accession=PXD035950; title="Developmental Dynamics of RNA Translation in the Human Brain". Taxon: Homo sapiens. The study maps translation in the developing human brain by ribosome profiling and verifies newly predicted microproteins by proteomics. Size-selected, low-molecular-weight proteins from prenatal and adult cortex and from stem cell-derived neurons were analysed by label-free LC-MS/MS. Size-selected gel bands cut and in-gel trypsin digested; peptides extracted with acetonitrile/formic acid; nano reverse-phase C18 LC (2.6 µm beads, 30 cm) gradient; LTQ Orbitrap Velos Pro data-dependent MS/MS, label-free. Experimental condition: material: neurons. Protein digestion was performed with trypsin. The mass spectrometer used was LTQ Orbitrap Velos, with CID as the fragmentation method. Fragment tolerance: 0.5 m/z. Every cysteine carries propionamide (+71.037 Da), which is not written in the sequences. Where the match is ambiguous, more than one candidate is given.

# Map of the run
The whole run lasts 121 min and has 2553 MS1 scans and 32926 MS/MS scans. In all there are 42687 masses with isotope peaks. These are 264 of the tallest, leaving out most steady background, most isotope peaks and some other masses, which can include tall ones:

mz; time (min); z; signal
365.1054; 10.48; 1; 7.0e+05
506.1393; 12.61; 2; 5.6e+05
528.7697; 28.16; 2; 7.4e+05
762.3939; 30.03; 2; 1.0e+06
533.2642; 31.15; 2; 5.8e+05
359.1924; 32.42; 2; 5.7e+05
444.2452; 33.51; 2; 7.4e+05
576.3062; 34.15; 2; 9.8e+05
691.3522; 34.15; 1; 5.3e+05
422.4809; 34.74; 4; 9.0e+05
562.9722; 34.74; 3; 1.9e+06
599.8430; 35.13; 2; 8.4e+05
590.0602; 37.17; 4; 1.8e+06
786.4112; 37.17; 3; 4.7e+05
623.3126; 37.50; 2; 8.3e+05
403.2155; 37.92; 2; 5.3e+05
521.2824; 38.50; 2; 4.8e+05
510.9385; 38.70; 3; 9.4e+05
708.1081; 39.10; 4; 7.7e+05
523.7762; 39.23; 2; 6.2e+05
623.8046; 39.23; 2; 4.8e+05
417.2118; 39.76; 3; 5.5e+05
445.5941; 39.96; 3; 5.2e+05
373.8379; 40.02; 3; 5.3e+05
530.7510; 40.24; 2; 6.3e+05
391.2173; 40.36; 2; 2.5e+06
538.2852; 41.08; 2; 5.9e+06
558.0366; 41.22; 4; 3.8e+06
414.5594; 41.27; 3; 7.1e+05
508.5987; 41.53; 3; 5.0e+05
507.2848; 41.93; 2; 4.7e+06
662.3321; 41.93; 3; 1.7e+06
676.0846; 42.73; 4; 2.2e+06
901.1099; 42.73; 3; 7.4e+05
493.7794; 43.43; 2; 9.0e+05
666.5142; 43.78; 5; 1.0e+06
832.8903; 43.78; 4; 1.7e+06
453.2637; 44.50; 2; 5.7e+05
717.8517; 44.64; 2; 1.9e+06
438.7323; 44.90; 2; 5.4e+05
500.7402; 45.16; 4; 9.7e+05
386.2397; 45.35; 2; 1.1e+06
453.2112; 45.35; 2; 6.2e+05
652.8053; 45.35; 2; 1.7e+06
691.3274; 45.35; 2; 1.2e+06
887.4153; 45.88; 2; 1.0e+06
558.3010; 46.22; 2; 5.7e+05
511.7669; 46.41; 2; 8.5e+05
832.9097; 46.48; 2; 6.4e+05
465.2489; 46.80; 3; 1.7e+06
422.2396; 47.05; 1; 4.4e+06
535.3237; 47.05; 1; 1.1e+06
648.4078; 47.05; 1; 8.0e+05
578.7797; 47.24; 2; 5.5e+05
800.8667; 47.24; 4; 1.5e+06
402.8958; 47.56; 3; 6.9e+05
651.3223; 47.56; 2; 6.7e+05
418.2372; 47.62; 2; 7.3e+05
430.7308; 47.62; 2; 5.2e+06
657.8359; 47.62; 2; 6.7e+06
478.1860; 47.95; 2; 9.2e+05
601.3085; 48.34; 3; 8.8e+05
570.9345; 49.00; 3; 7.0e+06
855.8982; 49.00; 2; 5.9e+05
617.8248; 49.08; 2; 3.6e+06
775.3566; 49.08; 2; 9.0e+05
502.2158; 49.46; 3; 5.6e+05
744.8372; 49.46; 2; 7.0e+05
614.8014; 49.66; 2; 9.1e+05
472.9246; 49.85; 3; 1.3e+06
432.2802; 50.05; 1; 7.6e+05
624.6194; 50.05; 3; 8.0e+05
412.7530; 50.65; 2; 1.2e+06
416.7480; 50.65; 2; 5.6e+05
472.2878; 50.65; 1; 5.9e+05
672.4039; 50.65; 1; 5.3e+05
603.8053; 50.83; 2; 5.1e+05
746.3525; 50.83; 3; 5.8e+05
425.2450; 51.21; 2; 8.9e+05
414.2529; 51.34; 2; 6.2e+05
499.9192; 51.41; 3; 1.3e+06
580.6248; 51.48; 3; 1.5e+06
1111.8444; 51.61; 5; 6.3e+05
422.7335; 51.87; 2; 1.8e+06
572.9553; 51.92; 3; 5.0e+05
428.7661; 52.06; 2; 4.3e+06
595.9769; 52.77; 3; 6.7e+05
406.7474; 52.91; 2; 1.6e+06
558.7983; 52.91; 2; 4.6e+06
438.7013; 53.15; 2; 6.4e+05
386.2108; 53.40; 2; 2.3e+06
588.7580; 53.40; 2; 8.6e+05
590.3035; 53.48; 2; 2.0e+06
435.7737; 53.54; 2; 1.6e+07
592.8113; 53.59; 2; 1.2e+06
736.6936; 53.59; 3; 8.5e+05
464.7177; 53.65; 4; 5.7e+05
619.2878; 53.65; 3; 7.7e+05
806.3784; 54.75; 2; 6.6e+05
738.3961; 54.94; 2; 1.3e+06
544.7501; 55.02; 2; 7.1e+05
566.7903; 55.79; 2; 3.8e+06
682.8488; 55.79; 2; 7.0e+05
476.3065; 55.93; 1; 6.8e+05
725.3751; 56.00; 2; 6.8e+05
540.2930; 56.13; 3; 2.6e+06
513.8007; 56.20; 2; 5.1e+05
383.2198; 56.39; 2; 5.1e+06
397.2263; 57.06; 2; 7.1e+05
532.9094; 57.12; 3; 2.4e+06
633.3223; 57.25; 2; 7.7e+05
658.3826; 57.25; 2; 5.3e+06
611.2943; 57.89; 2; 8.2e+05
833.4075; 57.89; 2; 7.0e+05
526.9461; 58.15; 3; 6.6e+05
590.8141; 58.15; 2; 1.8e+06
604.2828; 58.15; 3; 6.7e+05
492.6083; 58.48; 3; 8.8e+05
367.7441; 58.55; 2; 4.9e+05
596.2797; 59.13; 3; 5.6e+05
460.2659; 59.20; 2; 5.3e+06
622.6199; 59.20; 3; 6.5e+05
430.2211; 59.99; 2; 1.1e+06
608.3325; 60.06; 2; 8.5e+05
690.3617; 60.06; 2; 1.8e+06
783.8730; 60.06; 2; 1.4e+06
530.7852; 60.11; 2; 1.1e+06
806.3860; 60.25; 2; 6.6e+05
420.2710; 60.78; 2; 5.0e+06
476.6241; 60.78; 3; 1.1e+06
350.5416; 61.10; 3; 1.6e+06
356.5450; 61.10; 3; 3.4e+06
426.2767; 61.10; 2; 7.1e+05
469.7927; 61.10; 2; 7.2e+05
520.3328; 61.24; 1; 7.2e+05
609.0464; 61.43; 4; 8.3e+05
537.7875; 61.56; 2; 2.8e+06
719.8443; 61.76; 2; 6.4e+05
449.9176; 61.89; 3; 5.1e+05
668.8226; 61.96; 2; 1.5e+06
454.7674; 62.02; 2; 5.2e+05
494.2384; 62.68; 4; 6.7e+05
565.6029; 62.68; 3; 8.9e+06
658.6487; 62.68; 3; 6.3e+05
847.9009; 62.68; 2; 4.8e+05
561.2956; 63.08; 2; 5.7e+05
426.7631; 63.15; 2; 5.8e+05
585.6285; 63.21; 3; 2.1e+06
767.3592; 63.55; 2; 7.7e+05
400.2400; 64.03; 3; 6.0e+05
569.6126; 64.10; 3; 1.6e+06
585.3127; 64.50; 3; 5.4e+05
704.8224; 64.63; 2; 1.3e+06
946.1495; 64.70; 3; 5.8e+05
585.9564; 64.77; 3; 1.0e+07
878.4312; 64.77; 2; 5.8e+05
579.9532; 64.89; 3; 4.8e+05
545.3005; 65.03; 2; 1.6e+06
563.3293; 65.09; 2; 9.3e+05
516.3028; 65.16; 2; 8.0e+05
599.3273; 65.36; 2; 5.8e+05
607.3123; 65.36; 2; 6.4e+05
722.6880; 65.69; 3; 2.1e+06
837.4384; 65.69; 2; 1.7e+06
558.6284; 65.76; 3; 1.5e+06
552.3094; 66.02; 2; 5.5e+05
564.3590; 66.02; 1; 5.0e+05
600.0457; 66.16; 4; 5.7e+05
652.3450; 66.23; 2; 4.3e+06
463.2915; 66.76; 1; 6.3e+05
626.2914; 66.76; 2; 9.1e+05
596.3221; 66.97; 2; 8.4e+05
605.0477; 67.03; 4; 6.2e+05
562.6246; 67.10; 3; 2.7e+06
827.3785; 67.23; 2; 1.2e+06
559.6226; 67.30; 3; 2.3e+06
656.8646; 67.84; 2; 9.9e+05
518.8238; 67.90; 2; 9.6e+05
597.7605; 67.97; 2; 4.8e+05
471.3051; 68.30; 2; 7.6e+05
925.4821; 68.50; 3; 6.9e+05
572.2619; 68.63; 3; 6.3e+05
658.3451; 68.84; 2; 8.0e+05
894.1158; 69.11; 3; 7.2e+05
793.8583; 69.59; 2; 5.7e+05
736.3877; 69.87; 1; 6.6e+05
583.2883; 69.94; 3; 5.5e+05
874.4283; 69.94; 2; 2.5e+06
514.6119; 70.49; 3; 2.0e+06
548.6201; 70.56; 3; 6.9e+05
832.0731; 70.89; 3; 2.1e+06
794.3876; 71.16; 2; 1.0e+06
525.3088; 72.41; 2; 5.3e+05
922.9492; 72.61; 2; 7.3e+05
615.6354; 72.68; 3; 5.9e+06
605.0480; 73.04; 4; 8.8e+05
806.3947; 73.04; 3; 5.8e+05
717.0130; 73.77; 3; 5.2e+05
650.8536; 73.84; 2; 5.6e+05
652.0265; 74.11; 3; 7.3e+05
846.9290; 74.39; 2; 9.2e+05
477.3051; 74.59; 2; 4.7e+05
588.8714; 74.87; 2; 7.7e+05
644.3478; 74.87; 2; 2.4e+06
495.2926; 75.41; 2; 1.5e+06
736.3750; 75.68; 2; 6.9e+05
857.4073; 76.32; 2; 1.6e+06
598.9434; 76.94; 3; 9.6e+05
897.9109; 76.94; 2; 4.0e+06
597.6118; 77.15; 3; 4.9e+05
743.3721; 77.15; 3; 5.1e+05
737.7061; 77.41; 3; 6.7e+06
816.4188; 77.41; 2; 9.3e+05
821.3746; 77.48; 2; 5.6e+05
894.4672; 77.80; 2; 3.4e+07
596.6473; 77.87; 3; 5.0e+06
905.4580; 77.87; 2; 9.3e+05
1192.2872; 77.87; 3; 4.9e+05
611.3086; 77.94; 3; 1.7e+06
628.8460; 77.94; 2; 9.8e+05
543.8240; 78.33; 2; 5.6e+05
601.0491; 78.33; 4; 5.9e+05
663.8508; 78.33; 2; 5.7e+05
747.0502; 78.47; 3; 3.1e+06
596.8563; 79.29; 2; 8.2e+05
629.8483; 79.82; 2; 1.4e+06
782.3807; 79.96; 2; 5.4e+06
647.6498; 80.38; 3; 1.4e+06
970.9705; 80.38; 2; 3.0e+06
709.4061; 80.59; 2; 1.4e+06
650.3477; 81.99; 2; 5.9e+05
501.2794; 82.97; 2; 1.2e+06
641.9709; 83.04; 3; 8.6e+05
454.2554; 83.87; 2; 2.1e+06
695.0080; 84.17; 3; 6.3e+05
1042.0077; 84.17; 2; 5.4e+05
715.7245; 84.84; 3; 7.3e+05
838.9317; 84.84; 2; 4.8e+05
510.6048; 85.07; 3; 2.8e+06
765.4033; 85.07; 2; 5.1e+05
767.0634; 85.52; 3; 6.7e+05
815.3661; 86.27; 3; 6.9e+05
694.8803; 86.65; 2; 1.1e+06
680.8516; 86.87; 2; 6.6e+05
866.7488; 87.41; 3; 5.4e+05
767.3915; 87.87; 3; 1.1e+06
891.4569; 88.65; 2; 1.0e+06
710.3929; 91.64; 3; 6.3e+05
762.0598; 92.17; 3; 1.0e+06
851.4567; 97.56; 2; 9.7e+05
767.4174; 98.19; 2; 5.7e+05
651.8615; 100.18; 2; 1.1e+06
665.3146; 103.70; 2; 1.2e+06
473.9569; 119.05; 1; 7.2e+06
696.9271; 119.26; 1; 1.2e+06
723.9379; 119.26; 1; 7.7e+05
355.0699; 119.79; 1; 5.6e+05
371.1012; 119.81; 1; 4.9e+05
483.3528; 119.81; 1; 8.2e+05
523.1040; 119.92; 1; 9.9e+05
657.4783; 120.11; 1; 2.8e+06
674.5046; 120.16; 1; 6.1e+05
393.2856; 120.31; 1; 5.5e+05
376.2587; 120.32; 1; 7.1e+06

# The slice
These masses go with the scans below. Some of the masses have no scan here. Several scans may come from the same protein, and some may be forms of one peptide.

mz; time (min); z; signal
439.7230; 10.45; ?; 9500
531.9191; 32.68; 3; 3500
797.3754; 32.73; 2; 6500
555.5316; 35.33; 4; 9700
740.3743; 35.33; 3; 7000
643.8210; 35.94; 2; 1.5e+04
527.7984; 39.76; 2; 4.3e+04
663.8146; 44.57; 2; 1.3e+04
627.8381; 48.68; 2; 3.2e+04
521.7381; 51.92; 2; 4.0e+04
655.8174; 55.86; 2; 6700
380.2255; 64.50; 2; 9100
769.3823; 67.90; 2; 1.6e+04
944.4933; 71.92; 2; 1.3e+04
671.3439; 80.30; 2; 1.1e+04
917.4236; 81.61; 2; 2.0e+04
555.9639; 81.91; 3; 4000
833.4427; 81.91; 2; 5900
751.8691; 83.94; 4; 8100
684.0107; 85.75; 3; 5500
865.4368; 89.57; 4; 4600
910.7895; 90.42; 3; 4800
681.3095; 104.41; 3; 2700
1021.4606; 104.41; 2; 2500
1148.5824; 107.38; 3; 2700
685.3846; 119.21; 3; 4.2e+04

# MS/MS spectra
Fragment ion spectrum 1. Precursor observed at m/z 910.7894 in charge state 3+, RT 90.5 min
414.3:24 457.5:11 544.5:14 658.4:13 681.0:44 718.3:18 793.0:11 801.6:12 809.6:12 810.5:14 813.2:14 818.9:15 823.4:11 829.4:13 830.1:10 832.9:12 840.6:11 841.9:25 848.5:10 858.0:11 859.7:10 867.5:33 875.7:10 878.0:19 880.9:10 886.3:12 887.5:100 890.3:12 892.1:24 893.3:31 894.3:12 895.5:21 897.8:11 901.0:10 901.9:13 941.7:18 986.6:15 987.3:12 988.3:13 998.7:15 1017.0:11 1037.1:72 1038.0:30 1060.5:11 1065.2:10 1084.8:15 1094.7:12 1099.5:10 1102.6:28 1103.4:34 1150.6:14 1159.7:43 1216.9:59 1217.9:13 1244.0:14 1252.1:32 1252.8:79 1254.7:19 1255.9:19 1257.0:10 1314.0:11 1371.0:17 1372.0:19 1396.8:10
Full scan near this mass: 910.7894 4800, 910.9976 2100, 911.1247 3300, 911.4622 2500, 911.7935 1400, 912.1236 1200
Fragment matches: y15^2 858.0 | y16^2 886.3 | y18^2 986.6 | y19^2 1037.1 | y20^2 1102.6 | y22^2 1216.9 | y23^2 1252.1 | b4 414.3 | b6 658.4
Candidate: NIADLMTQ[Deamidated]AGVEELESENKIPATQK
Probability correct: 0.45
Alternative assignments: NIADLMTQAGVEELESEN[Deamidated]KIPATQK (0.35); NIADLMTQAGVEELESENKIPATQ[Deamidated]K (0.10); anything else (0.10)

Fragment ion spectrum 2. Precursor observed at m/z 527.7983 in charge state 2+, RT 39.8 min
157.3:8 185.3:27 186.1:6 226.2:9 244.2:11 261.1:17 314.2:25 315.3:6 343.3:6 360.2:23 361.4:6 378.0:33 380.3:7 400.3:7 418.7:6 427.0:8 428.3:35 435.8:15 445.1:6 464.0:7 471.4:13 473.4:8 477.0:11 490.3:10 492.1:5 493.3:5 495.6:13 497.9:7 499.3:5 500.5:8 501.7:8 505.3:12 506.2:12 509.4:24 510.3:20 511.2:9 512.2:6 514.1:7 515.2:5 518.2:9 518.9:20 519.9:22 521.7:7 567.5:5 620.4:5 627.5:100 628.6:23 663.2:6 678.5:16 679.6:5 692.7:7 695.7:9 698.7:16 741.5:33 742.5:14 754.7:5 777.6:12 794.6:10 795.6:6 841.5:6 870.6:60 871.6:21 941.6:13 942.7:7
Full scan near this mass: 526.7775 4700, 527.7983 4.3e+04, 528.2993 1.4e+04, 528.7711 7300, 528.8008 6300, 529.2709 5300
Fragment matches: y2 261.1 | y3 360.2 | y4 473.4 | y6 627.5 | y7 741.5 | y8 870.6 | y8^2 435.8 | y9 941.6 | y9^2 471.4 | b2 185.3 | b3 314.2 | b4 428.3 | b8 794.6 | y2-NH3 244.2 | y3-NH3 343.3 | b7-NH3 678.5 | b8-NH3 777.6 | a2 157.3 | a4 400.3 | p-H2O^2 518.9 | y3+i 361.4 | y6+i 628.6 | b7-NH3+i 679.6 | y7+i 742.5 | b8+i 795.6 | y8+i 871.6 | y9+i 942.7
Candidate: LAENPGLVNK
Probability correct: 0.99

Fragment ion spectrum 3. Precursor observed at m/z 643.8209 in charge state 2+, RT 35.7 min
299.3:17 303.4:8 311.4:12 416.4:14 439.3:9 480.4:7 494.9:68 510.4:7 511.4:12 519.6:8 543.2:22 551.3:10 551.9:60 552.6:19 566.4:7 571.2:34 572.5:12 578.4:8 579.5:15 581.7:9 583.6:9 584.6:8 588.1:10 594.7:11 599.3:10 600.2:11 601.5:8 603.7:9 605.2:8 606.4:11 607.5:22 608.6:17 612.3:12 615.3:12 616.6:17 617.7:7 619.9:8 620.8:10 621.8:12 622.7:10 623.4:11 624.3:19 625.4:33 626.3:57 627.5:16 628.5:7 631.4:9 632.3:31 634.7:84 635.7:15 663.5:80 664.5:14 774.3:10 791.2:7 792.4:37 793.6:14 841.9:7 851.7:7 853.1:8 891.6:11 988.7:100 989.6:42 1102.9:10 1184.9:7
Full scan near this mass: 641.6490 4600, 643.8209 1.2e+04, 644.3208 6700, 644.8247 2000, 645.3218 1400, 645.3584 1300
Fragment matches: y2 303.4 | y5 606.4 | y6 663.5 | y7 792.4 | y8 891.6 | y9 988.7 | y9^2 494.9 | y10^2 551.9 | b3 299.3 | b6 624.3 | b11^2 571.2 | b6-NH3 607.5 | b9-H2O 851.7 | p-H2O^2 634.7 | y6+i 664.5 | y7+i 793.6 | y9+i 989.6
Candidate: IANPVEGSTDRQ
Probability correct: 0.99

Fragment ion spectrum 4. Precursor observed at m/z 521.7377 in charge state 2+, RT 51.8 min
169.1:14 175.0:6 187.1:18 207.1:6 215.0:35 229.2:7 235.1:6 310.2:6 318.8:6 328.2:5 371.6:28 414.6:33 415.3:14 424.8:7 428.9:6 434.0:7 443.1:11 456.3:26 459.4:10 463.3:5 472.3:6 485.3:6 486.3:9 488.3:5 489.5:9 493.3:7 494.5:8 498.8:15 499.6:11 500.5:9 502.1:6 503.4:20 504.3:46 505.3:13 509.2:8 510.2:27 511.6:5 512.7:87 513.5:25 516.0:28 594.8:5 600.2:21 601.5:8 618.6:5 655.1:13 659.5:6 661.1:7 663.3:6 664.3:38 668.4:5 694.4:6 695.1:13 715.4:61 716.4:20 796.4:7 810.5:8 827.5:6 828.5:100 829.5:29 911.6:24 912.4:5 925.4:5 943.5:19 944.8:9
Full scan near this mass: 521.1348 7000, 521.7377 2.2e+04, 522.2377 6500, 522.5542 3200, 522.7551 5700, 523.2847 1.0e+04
Fragment matches: y4 485.3 | y5 600.2 | y6 715.4 | y7 828.5 | y7^2 414.6 | y8 943.5 | y8^2 472.3 | b2 215.0 | b3 328.2 | b7 796.4 | b8 911.6 | b8^2 456.3 | y2-H2O 229.2 | y7-H2O 810.5 | y8-H2O 925.4 | b3-H2O 310.2 | a2 187.1 | p-H2O^2 512.7 | y6+i 716.4 | y7+i 829.5 | b8+i 912.4
Candidate: VDIDDHTDL
Probability correct: 0.99

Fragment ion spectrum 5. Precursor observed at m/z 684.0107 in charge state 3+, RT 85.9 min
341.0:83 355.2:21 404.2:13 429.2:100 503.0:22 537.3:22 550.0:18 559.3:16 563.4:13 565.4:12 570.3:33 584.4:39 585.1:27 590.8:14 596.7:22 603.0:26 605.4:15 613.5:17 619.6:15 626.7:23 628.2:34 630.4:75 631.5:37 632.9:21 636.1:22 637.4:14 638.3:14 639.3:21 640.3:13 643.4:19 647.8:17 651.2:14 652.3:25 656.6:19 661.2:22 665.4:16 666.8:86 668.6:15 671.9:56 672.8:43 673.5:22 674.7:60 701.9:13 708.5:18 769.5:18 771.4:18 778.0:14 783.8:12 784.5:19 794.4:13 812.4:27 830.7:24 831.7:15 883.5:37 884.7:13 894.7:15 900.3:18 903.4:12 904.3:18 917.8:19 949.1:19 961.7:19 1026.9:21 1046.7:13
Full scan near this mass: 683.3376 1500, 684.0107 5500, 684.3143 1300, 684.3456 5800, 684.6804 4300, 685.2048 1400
Fragment matches: y4 404.2 | y6 630.4 | y8 830.7 | y9^2 503.0 | y10^2 584.4 | y14^2 769.5 | b6 570.3 | b8 784.5 | b9 883.5 | y6+i 631.5 | y8+i 831.7 | b9+i 884.7
Candidate: AQEALGDVVYCSLPEVGTK
Probability correct: 0.70
Alternative assignments: anything else (0.30)

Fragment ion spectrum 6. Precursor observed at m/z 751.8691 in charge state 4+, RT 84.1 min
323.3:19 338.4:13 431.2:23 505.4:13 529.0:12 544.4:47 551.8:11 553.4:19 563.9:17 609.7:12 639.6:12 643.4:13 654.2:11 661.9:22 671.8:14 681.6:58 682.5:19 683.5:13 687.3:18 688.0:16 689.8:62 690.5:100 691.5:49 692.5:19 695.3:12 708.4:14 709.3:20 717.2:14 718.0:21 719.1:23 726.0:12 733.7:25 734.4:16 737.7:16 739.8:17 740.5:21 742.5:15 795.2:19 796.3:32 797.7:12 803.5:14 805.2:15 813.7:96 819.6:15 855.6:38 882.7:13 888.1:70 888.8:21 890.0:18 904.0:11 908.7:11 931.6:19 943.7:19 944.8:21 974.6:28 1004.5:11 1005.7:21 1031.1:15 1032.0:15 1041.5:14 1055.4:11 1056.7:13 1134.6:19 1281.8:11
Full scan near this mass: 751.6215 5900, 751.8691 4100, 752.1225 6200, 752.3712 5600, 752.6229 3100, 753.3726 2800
Fragment matches: y2 338.4 | y4 553.4 | y6 796.3 | y7 943.7 | y8 1056.7 | y8^2 529.0 | y10 1281.8 | y11^2 689.8 | y13^2 795.2 | y22^3 855.6 | y23^3 888.1 | b13^2 708.4 | b15^2 813.7 | b18^2 974.6 | b9-H2O 1005.7
Candidate: ENVPENSRPATGYPLPPQIFNESQYR at M+1
Probability correct: 0.80
Alternative assignments: anything else (0.20)

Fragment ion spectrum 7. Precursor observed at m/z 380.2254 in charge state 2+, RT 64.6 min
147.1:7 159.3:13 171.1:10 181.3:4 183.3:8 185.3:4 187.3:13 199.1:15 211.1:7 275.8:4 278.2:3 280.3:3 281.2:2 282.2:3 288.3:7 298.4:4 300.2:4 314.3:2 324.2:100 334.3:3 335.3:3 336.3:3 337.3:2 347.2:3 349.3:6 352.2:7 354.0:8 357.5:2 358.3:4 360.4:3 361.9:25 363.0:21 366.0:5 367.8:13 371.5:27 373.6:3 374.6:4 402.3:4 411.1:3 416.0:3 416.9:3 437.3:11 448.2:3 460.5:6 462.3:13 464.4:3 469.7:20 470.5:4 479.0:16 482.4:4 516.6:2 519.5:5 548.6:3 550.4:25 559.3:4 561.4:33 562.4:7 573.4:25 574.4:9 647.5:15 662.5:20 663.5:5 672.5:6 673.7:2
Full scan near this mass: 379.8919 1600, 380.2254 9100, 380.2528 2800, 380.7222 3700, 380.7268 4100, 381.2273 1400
Fragment matches: y1 147.1 | y2 278.2 | y3 349.3 | y4 462.3 | y5 561.4 | y6 662.5 | b2 199.1 | b4 411.1 | b5 482.4 | b2-H2O 181.3 | b3-H2O 280.3 | a2 171.1 | p-H2O^2 371.5 | y5+i 562.4 | y6+i 663.5
Candidate: PTVLAMK
Probability correct: 0.99

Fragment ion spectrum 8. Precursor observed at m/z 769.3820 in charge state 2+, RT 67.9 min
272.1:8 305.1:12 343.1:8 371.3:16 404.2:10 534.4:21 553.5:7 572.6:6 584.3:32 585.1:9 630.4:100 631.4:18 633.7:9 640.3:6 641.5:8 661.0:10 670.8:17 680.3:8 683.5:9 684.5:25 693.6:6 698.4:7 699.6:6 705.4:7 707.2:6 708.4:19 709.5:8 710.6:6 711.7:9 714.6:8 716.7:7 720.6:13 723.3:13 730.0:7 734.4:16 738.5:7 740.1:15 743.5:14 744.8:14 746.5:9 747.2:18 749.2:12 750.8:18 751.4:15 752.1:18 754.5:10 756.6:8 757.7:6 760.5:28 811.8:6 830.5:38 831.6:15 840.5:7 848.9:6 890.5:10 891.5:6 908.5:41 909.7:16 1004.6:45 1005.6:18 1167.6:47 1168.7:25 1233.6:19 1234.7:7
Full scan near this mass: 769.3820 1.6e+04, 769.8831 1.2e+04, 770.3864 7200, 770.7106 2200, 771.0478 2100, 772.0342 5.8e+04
Fragment matches: y4 404.2 | y6 630.4 | y7 743.5 | y8 830.5 | y9 1004.6 | y10 1167.6 | y10^2 584.3 | y12^2 683.5 | b3 272.1 | b4 371.3 | b5 534.4 | b6 708.4 | b8 908.5 | b11 1233.6 | b8-H2O 890.5 | a6 680.3 | p-H2O^2 760.5 | y6+i 631.4 | b6+i 709.5 | y8+i 831.6 | y10+i 1168.7 | b11+i 1234.7
Candidate: GDVVYCSLPEVGTK
Probability correct: 0.99

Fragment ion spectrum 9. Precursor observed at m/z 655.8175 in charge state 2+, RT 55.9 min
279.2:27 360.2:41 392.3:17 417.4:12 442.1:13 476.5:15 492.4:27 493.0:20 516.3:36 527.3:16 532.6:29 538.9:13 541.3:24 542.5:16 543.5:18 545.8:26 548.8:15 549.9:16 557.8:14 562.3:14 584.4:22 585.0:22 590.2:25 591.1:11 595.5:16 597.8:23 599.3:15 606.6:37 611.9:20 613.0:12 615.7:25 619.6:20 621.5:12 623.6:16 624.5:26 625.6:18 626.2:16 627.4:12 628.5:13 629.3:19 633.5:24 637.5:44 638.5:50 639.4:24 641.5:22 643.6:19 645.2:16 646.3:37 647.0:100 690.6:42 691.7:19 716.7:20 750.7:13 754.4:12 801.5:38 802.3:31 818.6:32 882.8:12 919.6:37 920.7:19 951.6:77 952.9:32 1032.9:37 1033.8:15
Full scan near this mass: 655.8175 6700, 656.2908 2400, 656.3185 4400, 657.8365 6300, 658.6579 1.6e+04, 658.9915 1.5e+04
Fragment matches: y5 633.5 | y6 690.6 | y7 818.6 | y8 919.6 | y9 1032.9 | b2 279.2 | b3 392.3 | b5 621.5 | p-H2O^2 647.0 | y6+i 691.7 | y8+i 920.7 | y9+i 1033.8
Candidate: MM[Oxidation]ITQGNMQLK
Probability correct: 0.60
Alternative assignments: M[Oxidation]MITQGNMQLK (0.35)

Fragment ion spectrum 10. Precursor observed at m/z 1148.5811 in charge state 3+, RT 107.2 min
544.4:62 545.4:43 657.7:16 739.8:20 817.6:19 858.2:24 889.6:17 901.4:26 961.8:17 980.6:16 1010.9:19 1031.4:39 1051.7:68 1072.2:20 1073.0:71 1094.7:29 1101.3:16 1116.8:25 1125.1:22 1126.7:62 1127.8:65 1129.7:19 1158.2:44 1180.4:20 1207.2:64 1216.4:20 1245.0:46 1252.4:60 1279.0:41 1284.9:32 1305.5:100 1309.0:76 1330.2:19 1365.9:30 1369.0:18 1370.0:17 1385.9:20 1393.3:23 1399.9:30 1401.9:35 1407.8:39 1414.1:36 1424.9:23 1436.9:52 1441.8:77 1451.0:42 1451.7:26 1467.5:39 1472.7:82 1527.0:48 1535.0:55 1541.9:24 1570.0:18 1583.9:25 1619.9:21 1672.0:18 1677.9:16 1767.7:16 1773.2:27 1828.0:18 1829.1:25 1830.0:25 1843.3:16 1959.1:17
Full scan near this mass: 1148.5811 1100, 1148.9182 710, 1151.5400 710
Fragment matches: y5 544.4 | y6 657.7 | y11 1245.0 | y15^2 858.2 | y17 1843.3 | y22^2 1216.4 | b10 1127.8 | b13 1472.7 | b15 1672.0 | b17 1828.0 | b14-NH3 1583.9 | b17+i 1829.1
Candidate: IDDLEKNIADLMTQAGVEELESENKIPATQK at M+1
Probability correct: 0.55
Alternative assignments: IDDLEKNIADLMTQAGVEELESEN[Deamidated]KIPATQK (0.15); anything else (0.30)

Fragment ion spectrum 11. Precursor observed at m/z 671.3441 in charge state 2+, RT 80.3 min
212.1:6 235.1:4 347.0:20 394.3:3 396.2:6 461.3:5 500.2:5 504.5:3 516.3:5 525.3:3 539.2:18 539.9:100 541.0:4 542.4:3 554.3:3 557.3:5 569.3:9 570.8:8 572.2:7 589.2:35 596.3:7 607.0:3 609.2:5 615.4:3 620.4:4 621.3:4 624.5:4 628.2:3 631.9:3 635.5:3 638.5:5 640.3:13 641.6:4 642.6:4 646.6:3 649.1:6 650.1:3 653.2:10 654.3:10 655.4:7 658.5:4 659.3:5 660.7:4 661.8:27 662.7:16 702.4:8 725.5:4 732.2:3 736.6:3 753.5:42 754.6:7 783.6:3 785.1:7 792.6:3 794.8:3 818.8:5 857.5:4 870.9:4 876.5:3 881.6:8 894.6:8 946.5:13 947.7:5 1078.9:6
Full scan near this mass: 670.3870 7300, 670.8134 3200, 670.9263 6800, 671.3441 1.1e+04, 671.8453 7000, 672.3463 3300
Fragment matches: y4 461.3 | y5 589.2 | y6 702.4 | y8 946.5 | b4 396.2 | b6 640.3 | b7 753.5 | b8 881.6 | y5-NH3 572.2 | a7 725.5 | b7+i 754.6
Candidate: AIPNPFIQQQDA
Probability correct: 0.75
Alternative assignments: anything else (0.25)

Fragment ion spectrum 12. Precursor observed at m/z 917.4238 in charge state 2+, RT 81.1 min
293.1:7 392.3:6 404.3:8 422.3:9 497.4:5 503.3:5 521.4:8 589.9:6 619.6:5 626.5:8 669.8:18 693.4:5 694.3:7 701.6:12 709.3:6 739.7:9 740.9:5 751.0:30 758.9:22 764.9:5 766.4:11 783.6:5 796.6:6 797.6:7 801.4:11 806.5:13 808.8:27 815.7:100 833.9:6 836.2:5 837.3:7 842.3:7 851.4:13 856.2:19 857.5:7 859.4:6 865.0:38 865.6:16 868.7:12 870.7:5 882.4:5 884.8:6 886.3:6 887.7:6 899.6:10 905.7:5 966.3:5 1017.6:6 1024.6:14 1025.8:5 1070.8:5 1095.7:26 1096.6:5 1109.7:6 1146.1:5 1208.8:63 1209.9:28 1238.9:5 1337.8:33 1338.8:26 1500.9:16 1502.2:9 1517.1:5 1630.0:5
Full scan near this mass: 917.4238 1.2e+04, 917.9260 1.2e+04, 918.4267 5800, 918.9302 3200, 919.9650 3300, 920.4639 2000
Fragment matches: y4 497.4 | y5 626.5 | b7 796.6 | b9 1024.6 | b10 1095.7 | b11 1208.8 | b12 1337.8 | b12^2 669.8 | b13 1500.9 | b13^2 751.0 | b14 1630.0 | b14^2 815.7 | b15^2 865.0 | y8-H2O 905.7 | b14-H2O^2 806.5 | b15-H2O^2 856.2 | b9+i 1025.8 | b10+i 1096.6 | b11+i 1209.9 | b12+i 1338.8
Candidate: VDIDDHTDLAIEYEVS
Probability correct: 0.99

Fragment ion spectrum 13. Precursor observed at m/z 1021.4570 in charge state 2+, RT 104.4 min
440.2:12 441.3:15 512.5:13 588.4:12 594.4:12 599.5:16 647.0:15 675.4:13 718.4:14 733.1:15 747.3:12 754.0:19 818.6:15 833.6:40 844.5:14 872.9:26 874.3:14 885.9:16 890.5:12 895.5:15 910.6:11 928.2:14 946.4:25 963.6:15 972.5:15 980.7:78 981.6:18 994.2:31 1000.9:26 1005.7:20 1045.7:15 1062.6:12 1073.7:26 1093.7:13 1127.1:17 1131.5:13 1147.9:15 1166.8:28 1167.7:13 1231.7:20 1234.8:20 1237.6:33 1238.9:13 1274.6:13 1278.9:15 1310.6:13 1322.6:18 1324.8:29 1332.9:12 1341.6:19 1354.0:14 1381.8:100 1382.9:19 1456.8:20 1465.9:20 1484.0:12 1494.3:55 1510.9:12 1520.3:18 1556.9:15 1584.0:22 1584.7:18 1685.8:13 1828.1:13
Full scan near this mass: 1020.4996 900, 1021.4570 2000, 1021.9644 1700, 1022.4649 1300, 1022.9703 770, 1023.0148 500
Fragment matches: y5 599.5 | y7 833.6 | y8 980.7 | y9 1166.8 | y10 1237.6 | y11 1324.8 | y12 1381.8 | y14 1584.0 | b7 718.4 | b10 1062.6 | b14 1556.9 | b15 1685.8 | y8-NH3 963.6 | y13-NH3 1465.9 | b4-H2O 441.3 | b12-H2O 1278.9 | y8+i 981.6 | y9+i 1167.7 | y12+i 1382.9
Candidate: SEEITTGSAWFSFLESHN
Probability correct: 0.99

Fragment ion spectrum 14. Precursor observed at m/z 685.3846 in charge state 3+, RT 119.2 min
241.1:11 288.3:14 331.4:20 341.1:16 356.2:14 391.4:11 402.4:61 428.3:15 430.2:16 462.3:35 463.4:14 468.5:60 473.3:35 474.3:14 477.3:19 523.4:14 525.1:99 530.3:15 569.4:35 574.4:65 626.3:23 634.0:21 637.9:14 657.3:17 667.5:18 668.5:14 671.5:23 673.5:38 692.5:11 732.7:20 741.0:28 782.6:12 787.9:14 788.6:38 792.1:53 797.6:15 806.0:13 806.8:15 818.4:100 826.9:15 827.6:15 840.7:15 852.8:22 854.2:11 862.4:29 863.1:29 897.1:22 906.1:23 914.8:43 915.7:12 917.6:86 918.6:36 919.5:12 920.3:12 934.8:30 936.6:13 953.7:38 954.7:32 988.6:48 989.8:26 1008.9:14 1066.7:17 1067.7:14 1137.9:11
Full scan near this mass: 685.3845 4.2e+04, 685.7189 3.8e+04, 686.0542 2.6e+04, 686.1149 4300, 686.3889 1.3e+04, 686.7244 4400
Fragment matches: y3 331.4 | y4 402.4 | y5 473.3 | y6 574.4 | y7 673.5 | y8 788.6 | y9 917.6 | y10 988.6 | y16^2 806.8 | y18^2 914.8 | b3 356.2 | b9 953.7 | b10 1066.7 | b11 1137.9 | b11^2 569.4 | b12^2 634.0 | b14^2 741.0 | b16^2 826.9 | b17^2 862.4 | b9-NH3 936.6 | b10-H2O^2 525.1 | b15-H2O^2 782.6 | y5+i 474.3 | y9+i 918.6 | b10+i 1067.7
Candidate: LLESPQLATLAEDVTAALAK
Probability correct: 0.99

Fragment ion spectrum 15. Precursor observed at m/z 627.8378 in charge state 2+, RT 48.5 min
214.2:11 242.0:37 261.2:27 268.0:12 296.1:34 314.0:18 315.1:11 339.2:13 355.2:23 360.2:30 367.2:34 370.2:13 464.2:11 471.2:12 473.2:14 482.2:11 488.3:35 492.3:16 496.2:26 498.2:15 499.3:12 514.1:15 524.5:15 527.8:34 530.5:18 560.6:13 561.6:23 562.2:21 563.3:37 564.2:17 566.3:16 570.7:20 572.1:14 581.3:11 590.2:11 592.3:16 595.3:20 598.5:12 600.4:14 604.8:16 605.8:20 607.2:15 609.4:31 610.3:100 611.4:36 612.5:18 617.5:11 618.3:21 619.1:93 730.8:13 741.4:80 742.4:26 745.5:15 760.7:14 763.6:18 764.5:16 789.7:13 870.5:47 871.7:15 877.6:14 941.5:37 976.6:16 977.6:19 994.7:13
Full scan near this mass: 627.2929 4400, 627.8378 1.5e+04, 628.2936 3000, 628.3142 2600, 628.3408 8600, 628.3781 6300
Against scan 2, this peptide measures about 200.08 Da heavier. Recurring here: that scan's y2, y3, y4, y7, y8, y9 and y9^2. Moved by the same mass: scan 2's b3 to 514.1 (b5 here).
Fragment matches: y2 261.2 | y3 360.2 | y4 473.2 | y7 741.4 | y8 870.5 | y9 941.5 | y9^2 471.2 | y10^2 527.8 | y11^2 563.3 | b5 514.1 | b4-H2O 367.2 | b5-H2O 496.2 | b6-H2O 610.3 | b10-H2O 976.6 | p-H2O^2 619.1 | b6-H2O+i 611.4 | y7+i 742.4 | y8+i 871.7
Candidate: EALAENPGLVNK
Probability correct: 0.99

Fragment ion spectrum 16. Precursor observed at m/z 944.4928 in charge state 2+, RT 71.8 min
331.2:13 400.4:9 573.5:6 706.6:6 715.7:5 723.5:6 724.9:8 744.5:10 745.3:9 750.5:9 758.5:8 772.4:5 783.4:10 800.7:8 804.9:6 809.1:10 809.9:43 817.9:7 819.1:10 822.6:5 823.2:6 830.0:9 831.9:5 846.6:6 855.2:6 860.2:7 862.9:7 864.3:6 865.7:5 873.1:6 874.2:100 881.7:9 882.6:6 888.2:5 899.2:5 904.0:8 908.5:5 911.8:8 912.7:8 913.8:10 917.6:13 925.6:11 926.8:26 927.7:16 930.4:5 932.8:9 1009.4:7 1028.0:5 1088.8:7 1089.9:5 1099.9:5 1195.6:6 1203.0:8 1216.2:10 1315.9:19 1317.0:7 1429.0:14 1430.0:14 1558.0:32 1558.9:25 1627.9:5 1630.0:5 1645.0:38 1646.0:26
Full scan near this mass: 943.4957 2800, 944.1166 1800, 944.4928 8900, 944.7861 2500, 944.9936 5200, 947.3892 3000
Fragment matches: y3 331.2 | y5 573.5 | y7 800.7 | y8 913.8 | b7 744.5 | b11 1088.8 | b12 1203.0 | b13 1315.9 | b14 1429.0 | b15 1558.0 | b16 1645.0 | b16^2 823.2 | b11+i 1089.9 | b13+i 1317.0 | b14+i 1430.0 | b15+i 1558.9 | b16+i 1646.0
Candidate: RLSNVSSSGSINLLESPQ
Probability correct: 0.99

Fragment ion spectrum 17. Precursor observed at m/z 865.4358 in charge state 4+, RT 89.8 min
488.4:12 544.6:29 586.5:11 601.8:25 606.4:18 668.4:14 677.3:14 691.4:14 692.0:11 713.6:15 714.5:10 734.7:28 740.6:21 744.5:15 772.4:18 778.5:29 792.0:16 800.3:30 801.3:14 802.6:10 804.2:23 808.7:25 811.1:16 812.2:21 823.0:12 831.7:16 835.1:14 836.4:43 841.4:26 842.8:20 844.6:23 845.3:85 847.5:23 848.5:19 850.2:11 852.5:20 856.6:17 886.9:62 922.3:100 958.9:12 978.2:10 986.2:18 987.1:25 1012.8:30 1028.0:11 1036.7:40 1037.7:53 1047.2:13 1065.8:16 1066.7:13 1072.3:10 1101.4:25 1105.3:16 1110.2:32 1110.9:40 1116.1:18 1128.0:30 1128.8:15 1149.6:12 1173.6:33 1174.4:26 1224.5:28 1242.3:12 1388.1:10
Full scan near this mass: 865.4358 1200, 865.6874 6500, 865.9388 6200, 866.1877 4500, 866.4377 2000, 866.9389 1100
Fragment matches: y5 544.6 | y16^2 886.9 | y17^2 922.3 | y18^2 986.2 | y19^2 1036.7 | y20^2 1110.2 | y21^3 778.5 | y22^2 1224.5 | b5 586.5 | b9 1012.8 | b12 1388.1 | b15^2 844.6 | b18^2 987.1
Candidate: IDDLEKNIADLM[Oxidation]TQAGVEELESENKIPATQK
Probability correct: 0.90

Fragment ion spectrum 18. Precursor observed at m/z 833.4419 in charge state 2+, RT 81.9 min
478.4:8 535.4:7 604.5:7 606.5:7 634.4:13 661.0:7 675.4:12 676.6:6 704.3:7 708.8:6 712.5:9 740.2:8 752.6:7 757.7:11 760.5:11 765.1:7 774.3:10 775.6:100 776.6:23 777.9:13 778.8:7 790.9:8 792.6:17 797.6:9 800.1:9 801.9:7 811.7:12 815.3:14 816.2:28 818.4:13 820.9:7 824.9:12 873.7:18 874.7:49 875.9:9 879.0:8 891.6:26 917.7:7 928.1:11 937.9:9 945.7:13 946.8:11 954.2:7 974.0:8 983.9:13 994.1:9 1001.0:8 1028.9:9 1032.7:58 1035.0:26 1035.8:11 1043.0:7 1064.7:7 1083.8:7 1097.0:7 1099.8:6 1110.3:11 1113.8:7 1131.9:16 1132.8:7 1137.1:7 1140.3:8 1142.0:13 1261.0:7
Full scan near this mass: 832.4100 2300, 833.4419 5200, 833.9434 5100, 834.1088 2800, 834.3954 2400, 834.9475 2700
Fragment matches: y4 478.4 | y7 775.6 | y8 874.7 | y9 945.7 | y10 1032.7 | y13^2 712.5 | b4 535.4 | b5 634.4 | b7 792.6 | b8 891.6 | y11-H2O 1113.8 | a5 606.5 | y7+i 776.6
Candidate: IEYEVSAVPTVLAM[Oxidation]K
Probability correct: 0.99

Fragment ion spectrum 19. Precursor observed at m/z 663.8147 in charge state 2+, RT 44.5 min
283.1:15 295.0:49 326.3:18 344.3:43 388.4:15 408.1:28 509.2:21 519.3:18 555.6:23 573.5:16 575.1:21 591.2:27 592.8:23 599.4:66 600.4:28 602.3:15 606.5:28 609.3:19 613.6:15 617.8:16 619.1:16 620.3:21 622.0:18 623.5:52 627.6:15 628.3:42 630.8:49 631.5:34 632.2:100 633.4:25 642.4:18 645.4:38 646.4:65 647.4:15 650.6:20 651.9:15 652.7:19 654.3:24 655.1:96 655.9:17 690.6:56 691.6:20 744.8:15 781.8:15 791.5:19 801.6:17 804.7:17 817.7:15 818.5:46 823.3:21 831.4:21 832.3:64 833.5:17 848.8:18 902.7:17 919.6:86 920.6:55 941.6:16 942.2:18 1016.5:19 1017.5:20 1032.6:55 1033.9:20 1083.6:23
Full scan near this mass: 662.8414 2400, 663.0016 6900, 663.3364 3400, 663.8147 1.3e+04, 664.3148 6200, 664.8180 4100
Fragment matches: y3 388.4 | y4 519.3 | y5 633.4 | y6 690.6 | y7 818.5 | y8 919.6 | y9 1032.6 | b3 408.1 | b4 509.2 | b5-NH3 620.3 | b7-NH3 791.5 | a5 609.3 | p-H2O^2 655.1 | y6+i 691.6 | y8+i 920.6
Candidate: M[Oxidation]M[Oxidation]ITQGNMQLK
Probability correct: 0.99

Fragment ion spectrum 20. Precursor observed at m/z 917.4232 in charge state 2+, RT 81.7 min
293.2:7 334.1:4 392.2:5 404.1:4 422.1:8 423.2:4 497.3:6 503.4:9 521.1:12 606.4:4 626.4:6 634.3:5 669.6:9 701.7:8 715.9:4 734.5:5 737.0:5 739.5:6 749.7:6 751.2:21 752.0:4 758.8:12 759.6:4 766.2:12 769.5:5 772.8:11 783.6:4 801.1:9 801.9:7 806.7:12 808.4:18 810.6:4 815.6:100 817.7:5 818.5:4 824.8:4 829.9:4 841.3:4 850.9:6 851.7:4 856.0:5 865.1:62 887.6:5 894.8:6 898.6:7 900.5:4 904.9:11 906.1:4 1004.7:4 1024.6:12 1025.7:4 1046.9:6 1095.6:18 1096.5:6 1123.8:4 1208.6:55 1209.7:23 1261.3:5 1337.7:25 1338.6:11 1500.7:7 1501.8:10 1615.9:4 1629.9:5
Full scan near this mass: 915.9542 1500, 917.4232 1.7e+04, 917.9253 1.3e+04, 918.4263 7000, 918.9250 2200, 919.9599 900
The same precursor as scan 12. Recurring here: scan 12's b12^2, b13, b13^2, b14, b14^2, b15^2, y4 and y5.
Fragment matches: y3 334.1 | y4 497.3 | y5 626.4 | y6 739.5 | b9 1024.6 | b10 1095.6 | b11 1208.6 | b12 1337.7 | b12^2 669.6 | b13 1500.7 | b13^2 751.2 | b14 1629.9 | b14^2 815.6 | b15^2 865.1 | b9+i 1025.7 | b10+i 1096.5 | b11+i 1209.7 | b12+i 1338.6
Candidate: VDIDDHTDLAIEYEVS
Probability correct: 0.90

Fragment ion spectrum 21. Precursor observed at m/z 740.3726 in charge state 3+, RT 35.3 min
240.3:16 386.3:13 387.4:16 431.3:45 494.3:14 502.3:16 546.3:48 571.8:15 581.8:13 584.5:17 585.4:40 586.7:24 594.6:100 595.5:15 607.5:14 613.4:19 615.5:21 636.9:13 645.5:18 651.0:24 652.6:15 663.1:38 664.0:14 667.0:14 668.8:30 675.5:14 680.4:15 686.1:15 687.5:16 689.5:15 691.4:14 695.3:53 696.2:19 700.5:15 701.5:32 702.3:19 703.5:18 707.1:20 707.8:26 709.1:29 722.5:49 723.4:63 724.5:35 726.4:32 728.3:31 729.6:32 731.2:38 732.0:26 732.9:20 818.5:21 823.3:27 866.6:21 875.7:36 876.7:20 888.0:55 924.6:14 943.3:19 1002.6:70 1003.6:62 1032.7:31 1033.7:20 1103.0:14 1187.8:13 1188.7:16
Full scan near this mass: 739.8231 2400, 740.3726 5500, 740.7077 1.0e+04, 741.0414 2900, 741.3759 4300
Fragment matches: y5 645.5 | y7 875.7 | y9^2 546.3 | y10 1187.8 | y10^2 594.6 | y11^2 651.0 | y12^2 701.5 | y14^2 823.3 | y17^2 1002.6 | y18^3 707.1 | b7 818.5 | b9 1032.7 | y3-H2O 386.3 | y3-NH3 387.4 | a6 675.5 | y7+i 876.7 | b9+i 1033.7
Candidate: TNTEEKN[Deamidated]TLPSKETIQQEK
Probability correct: 0.90

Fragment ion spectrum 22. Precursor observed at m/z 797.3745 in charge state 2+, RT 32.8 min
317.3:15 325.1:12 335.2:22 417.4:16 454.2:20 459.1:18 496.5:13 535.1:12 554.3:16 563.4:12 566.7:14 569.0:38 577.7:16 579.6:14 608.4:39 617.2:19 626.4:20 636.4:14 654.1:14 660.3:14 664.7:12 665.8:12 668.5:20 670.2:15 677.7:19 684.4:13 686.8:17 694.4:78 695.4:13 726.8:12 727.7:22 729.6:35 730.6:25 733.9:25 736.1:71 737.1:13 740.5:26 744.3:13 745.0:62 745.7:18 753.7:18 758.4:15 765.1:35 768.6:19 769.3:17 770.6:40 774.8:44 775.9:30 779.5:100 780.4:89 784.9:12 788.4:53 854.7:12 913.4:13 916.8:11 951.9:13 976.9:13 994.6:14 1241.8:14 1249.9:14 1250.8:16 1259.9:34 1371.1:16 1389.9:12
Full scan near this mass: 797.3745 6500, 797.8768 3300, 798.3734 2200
Fragment matches: y3 335.2 | y5 608.4 | y8 994.6 | y10 1250.8 | b6 729.6 | b10 1259.9 | b11^2 694.4 | b12^2 745.0 | y3-H2O 317.3 | y4-NH3 417.4 | b10-H2O 1241.8 | p-H2O^2 788.4
Candidate: ETIQQEKECVQTS
Probability correct: 0.98

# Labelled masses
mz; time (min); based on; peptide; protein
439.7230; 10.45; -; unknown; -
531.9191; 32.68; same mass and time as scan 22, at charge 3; ETIQQEKECVQTS; TMSB15A
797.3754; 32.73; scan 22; ETIQQEKECVQTS; TMSB15A
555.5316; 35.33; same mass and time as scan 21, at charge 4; TNTEEKN[Deamidated]TLPSKETIQQEK; TMSB15A
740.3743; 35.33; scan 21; TNTEEKN[Deamidated]TLPSKETIQQEK; TMSB15A
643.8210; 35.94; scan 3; IANPVEGSTDRQ; PCBP2
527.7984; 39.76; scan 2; LAENPGLVNK; GCSH
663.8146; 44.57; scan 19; M[Oxidation]M[Oxidation]ITQGNMQLK; LYRM2
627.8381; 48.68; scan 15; EALAENPGLVNK; GCSH
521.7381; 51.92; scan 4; VDIDDHTDL; TXN2
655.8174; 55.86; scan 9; MM[Oxidation]ITQGNMQLK (site uncertain); LYRM2
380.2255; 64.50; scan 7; PTVLAMK; TXN2
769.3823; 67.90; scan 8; GDVVYCSLPEVGTK; GCSH
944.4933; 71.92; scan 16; RLSNVSSSGSINLLESPQ; MAP2
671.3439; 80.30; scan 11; AIPNPFIQQQDA (uncertain); LSM7, if the peptide is right
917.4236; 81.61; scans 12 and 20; VDIDDHTDLAIEYEVS; TXN2
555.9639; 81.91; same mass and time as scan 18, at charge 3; IEYEVSAVPTVLAM[Oxidation]K; TXN2
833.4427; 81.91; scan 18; IEYEVSAVPTVLAM[Oxidation]K; TXN2
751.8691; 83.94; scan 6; ENVPENSRPATGYPLPPQIFNESQYR at M+1 (uncertain); SH3BGRL, if the peptide is right
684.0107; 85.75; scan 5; AQEALGDVVYCSLPEVGTK (uncertain); GCSH, if the peptide is right
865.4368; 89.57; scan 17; IDDLEKNIADLM[Oxidation]TQAGVEELESENKIPATQK; HSBP1
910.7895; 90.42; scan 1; NIADLMTQ[Deamidated]AGVEELESENKIPATQK (site uncertain); HSBP1
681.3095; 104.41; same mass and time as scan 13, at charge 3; SEEITTGSAWFSFLESHN; PEA15
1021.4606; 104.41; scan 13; SEEITTGSAWFSFLESHN; PEA15
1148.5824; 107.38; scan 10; IDDLEKNIADLMTQAGVEELESENKIPATQK at M+1 (uncertain); HSBP1, if the peptide is right
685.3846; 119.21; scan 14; LLESPQLATLAEDVTAALAK; MAP2

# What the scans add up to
- Scans 1 and 17: 2 peptides of Heat shock factor-binding protein 1 (HSBP1, O75506). These scans cover residues 45-75 of its 76 residues. Scan 10 may belong here too.
- Scans 2, 8 and 15: 3 peptides of Glycine cleavage system H protein, mitochondrial (GCSH, P23434). These scans cover residues 80-93 and 125-136 of its 173 residues. Scan 5 may belong here too.
- Scans 4, 7, 12, 18 and 20: 4 peptides of Thioredoxin, mitochondrial (TXN2, Q99757). These scans cover residues 116-140 of its 166 residues.
- Scans 14 and 16: 2 peptides of Microtubule-associated protein 2 (MAP2, P11137). These scans cover residues 1793-1824 of its 1827 residues.
- Scans 21 and 22: 2 peptides of Thymosin beta-15A (TMSB15A, P0CG34). These scans cover residues 21-45 of its 45 residues.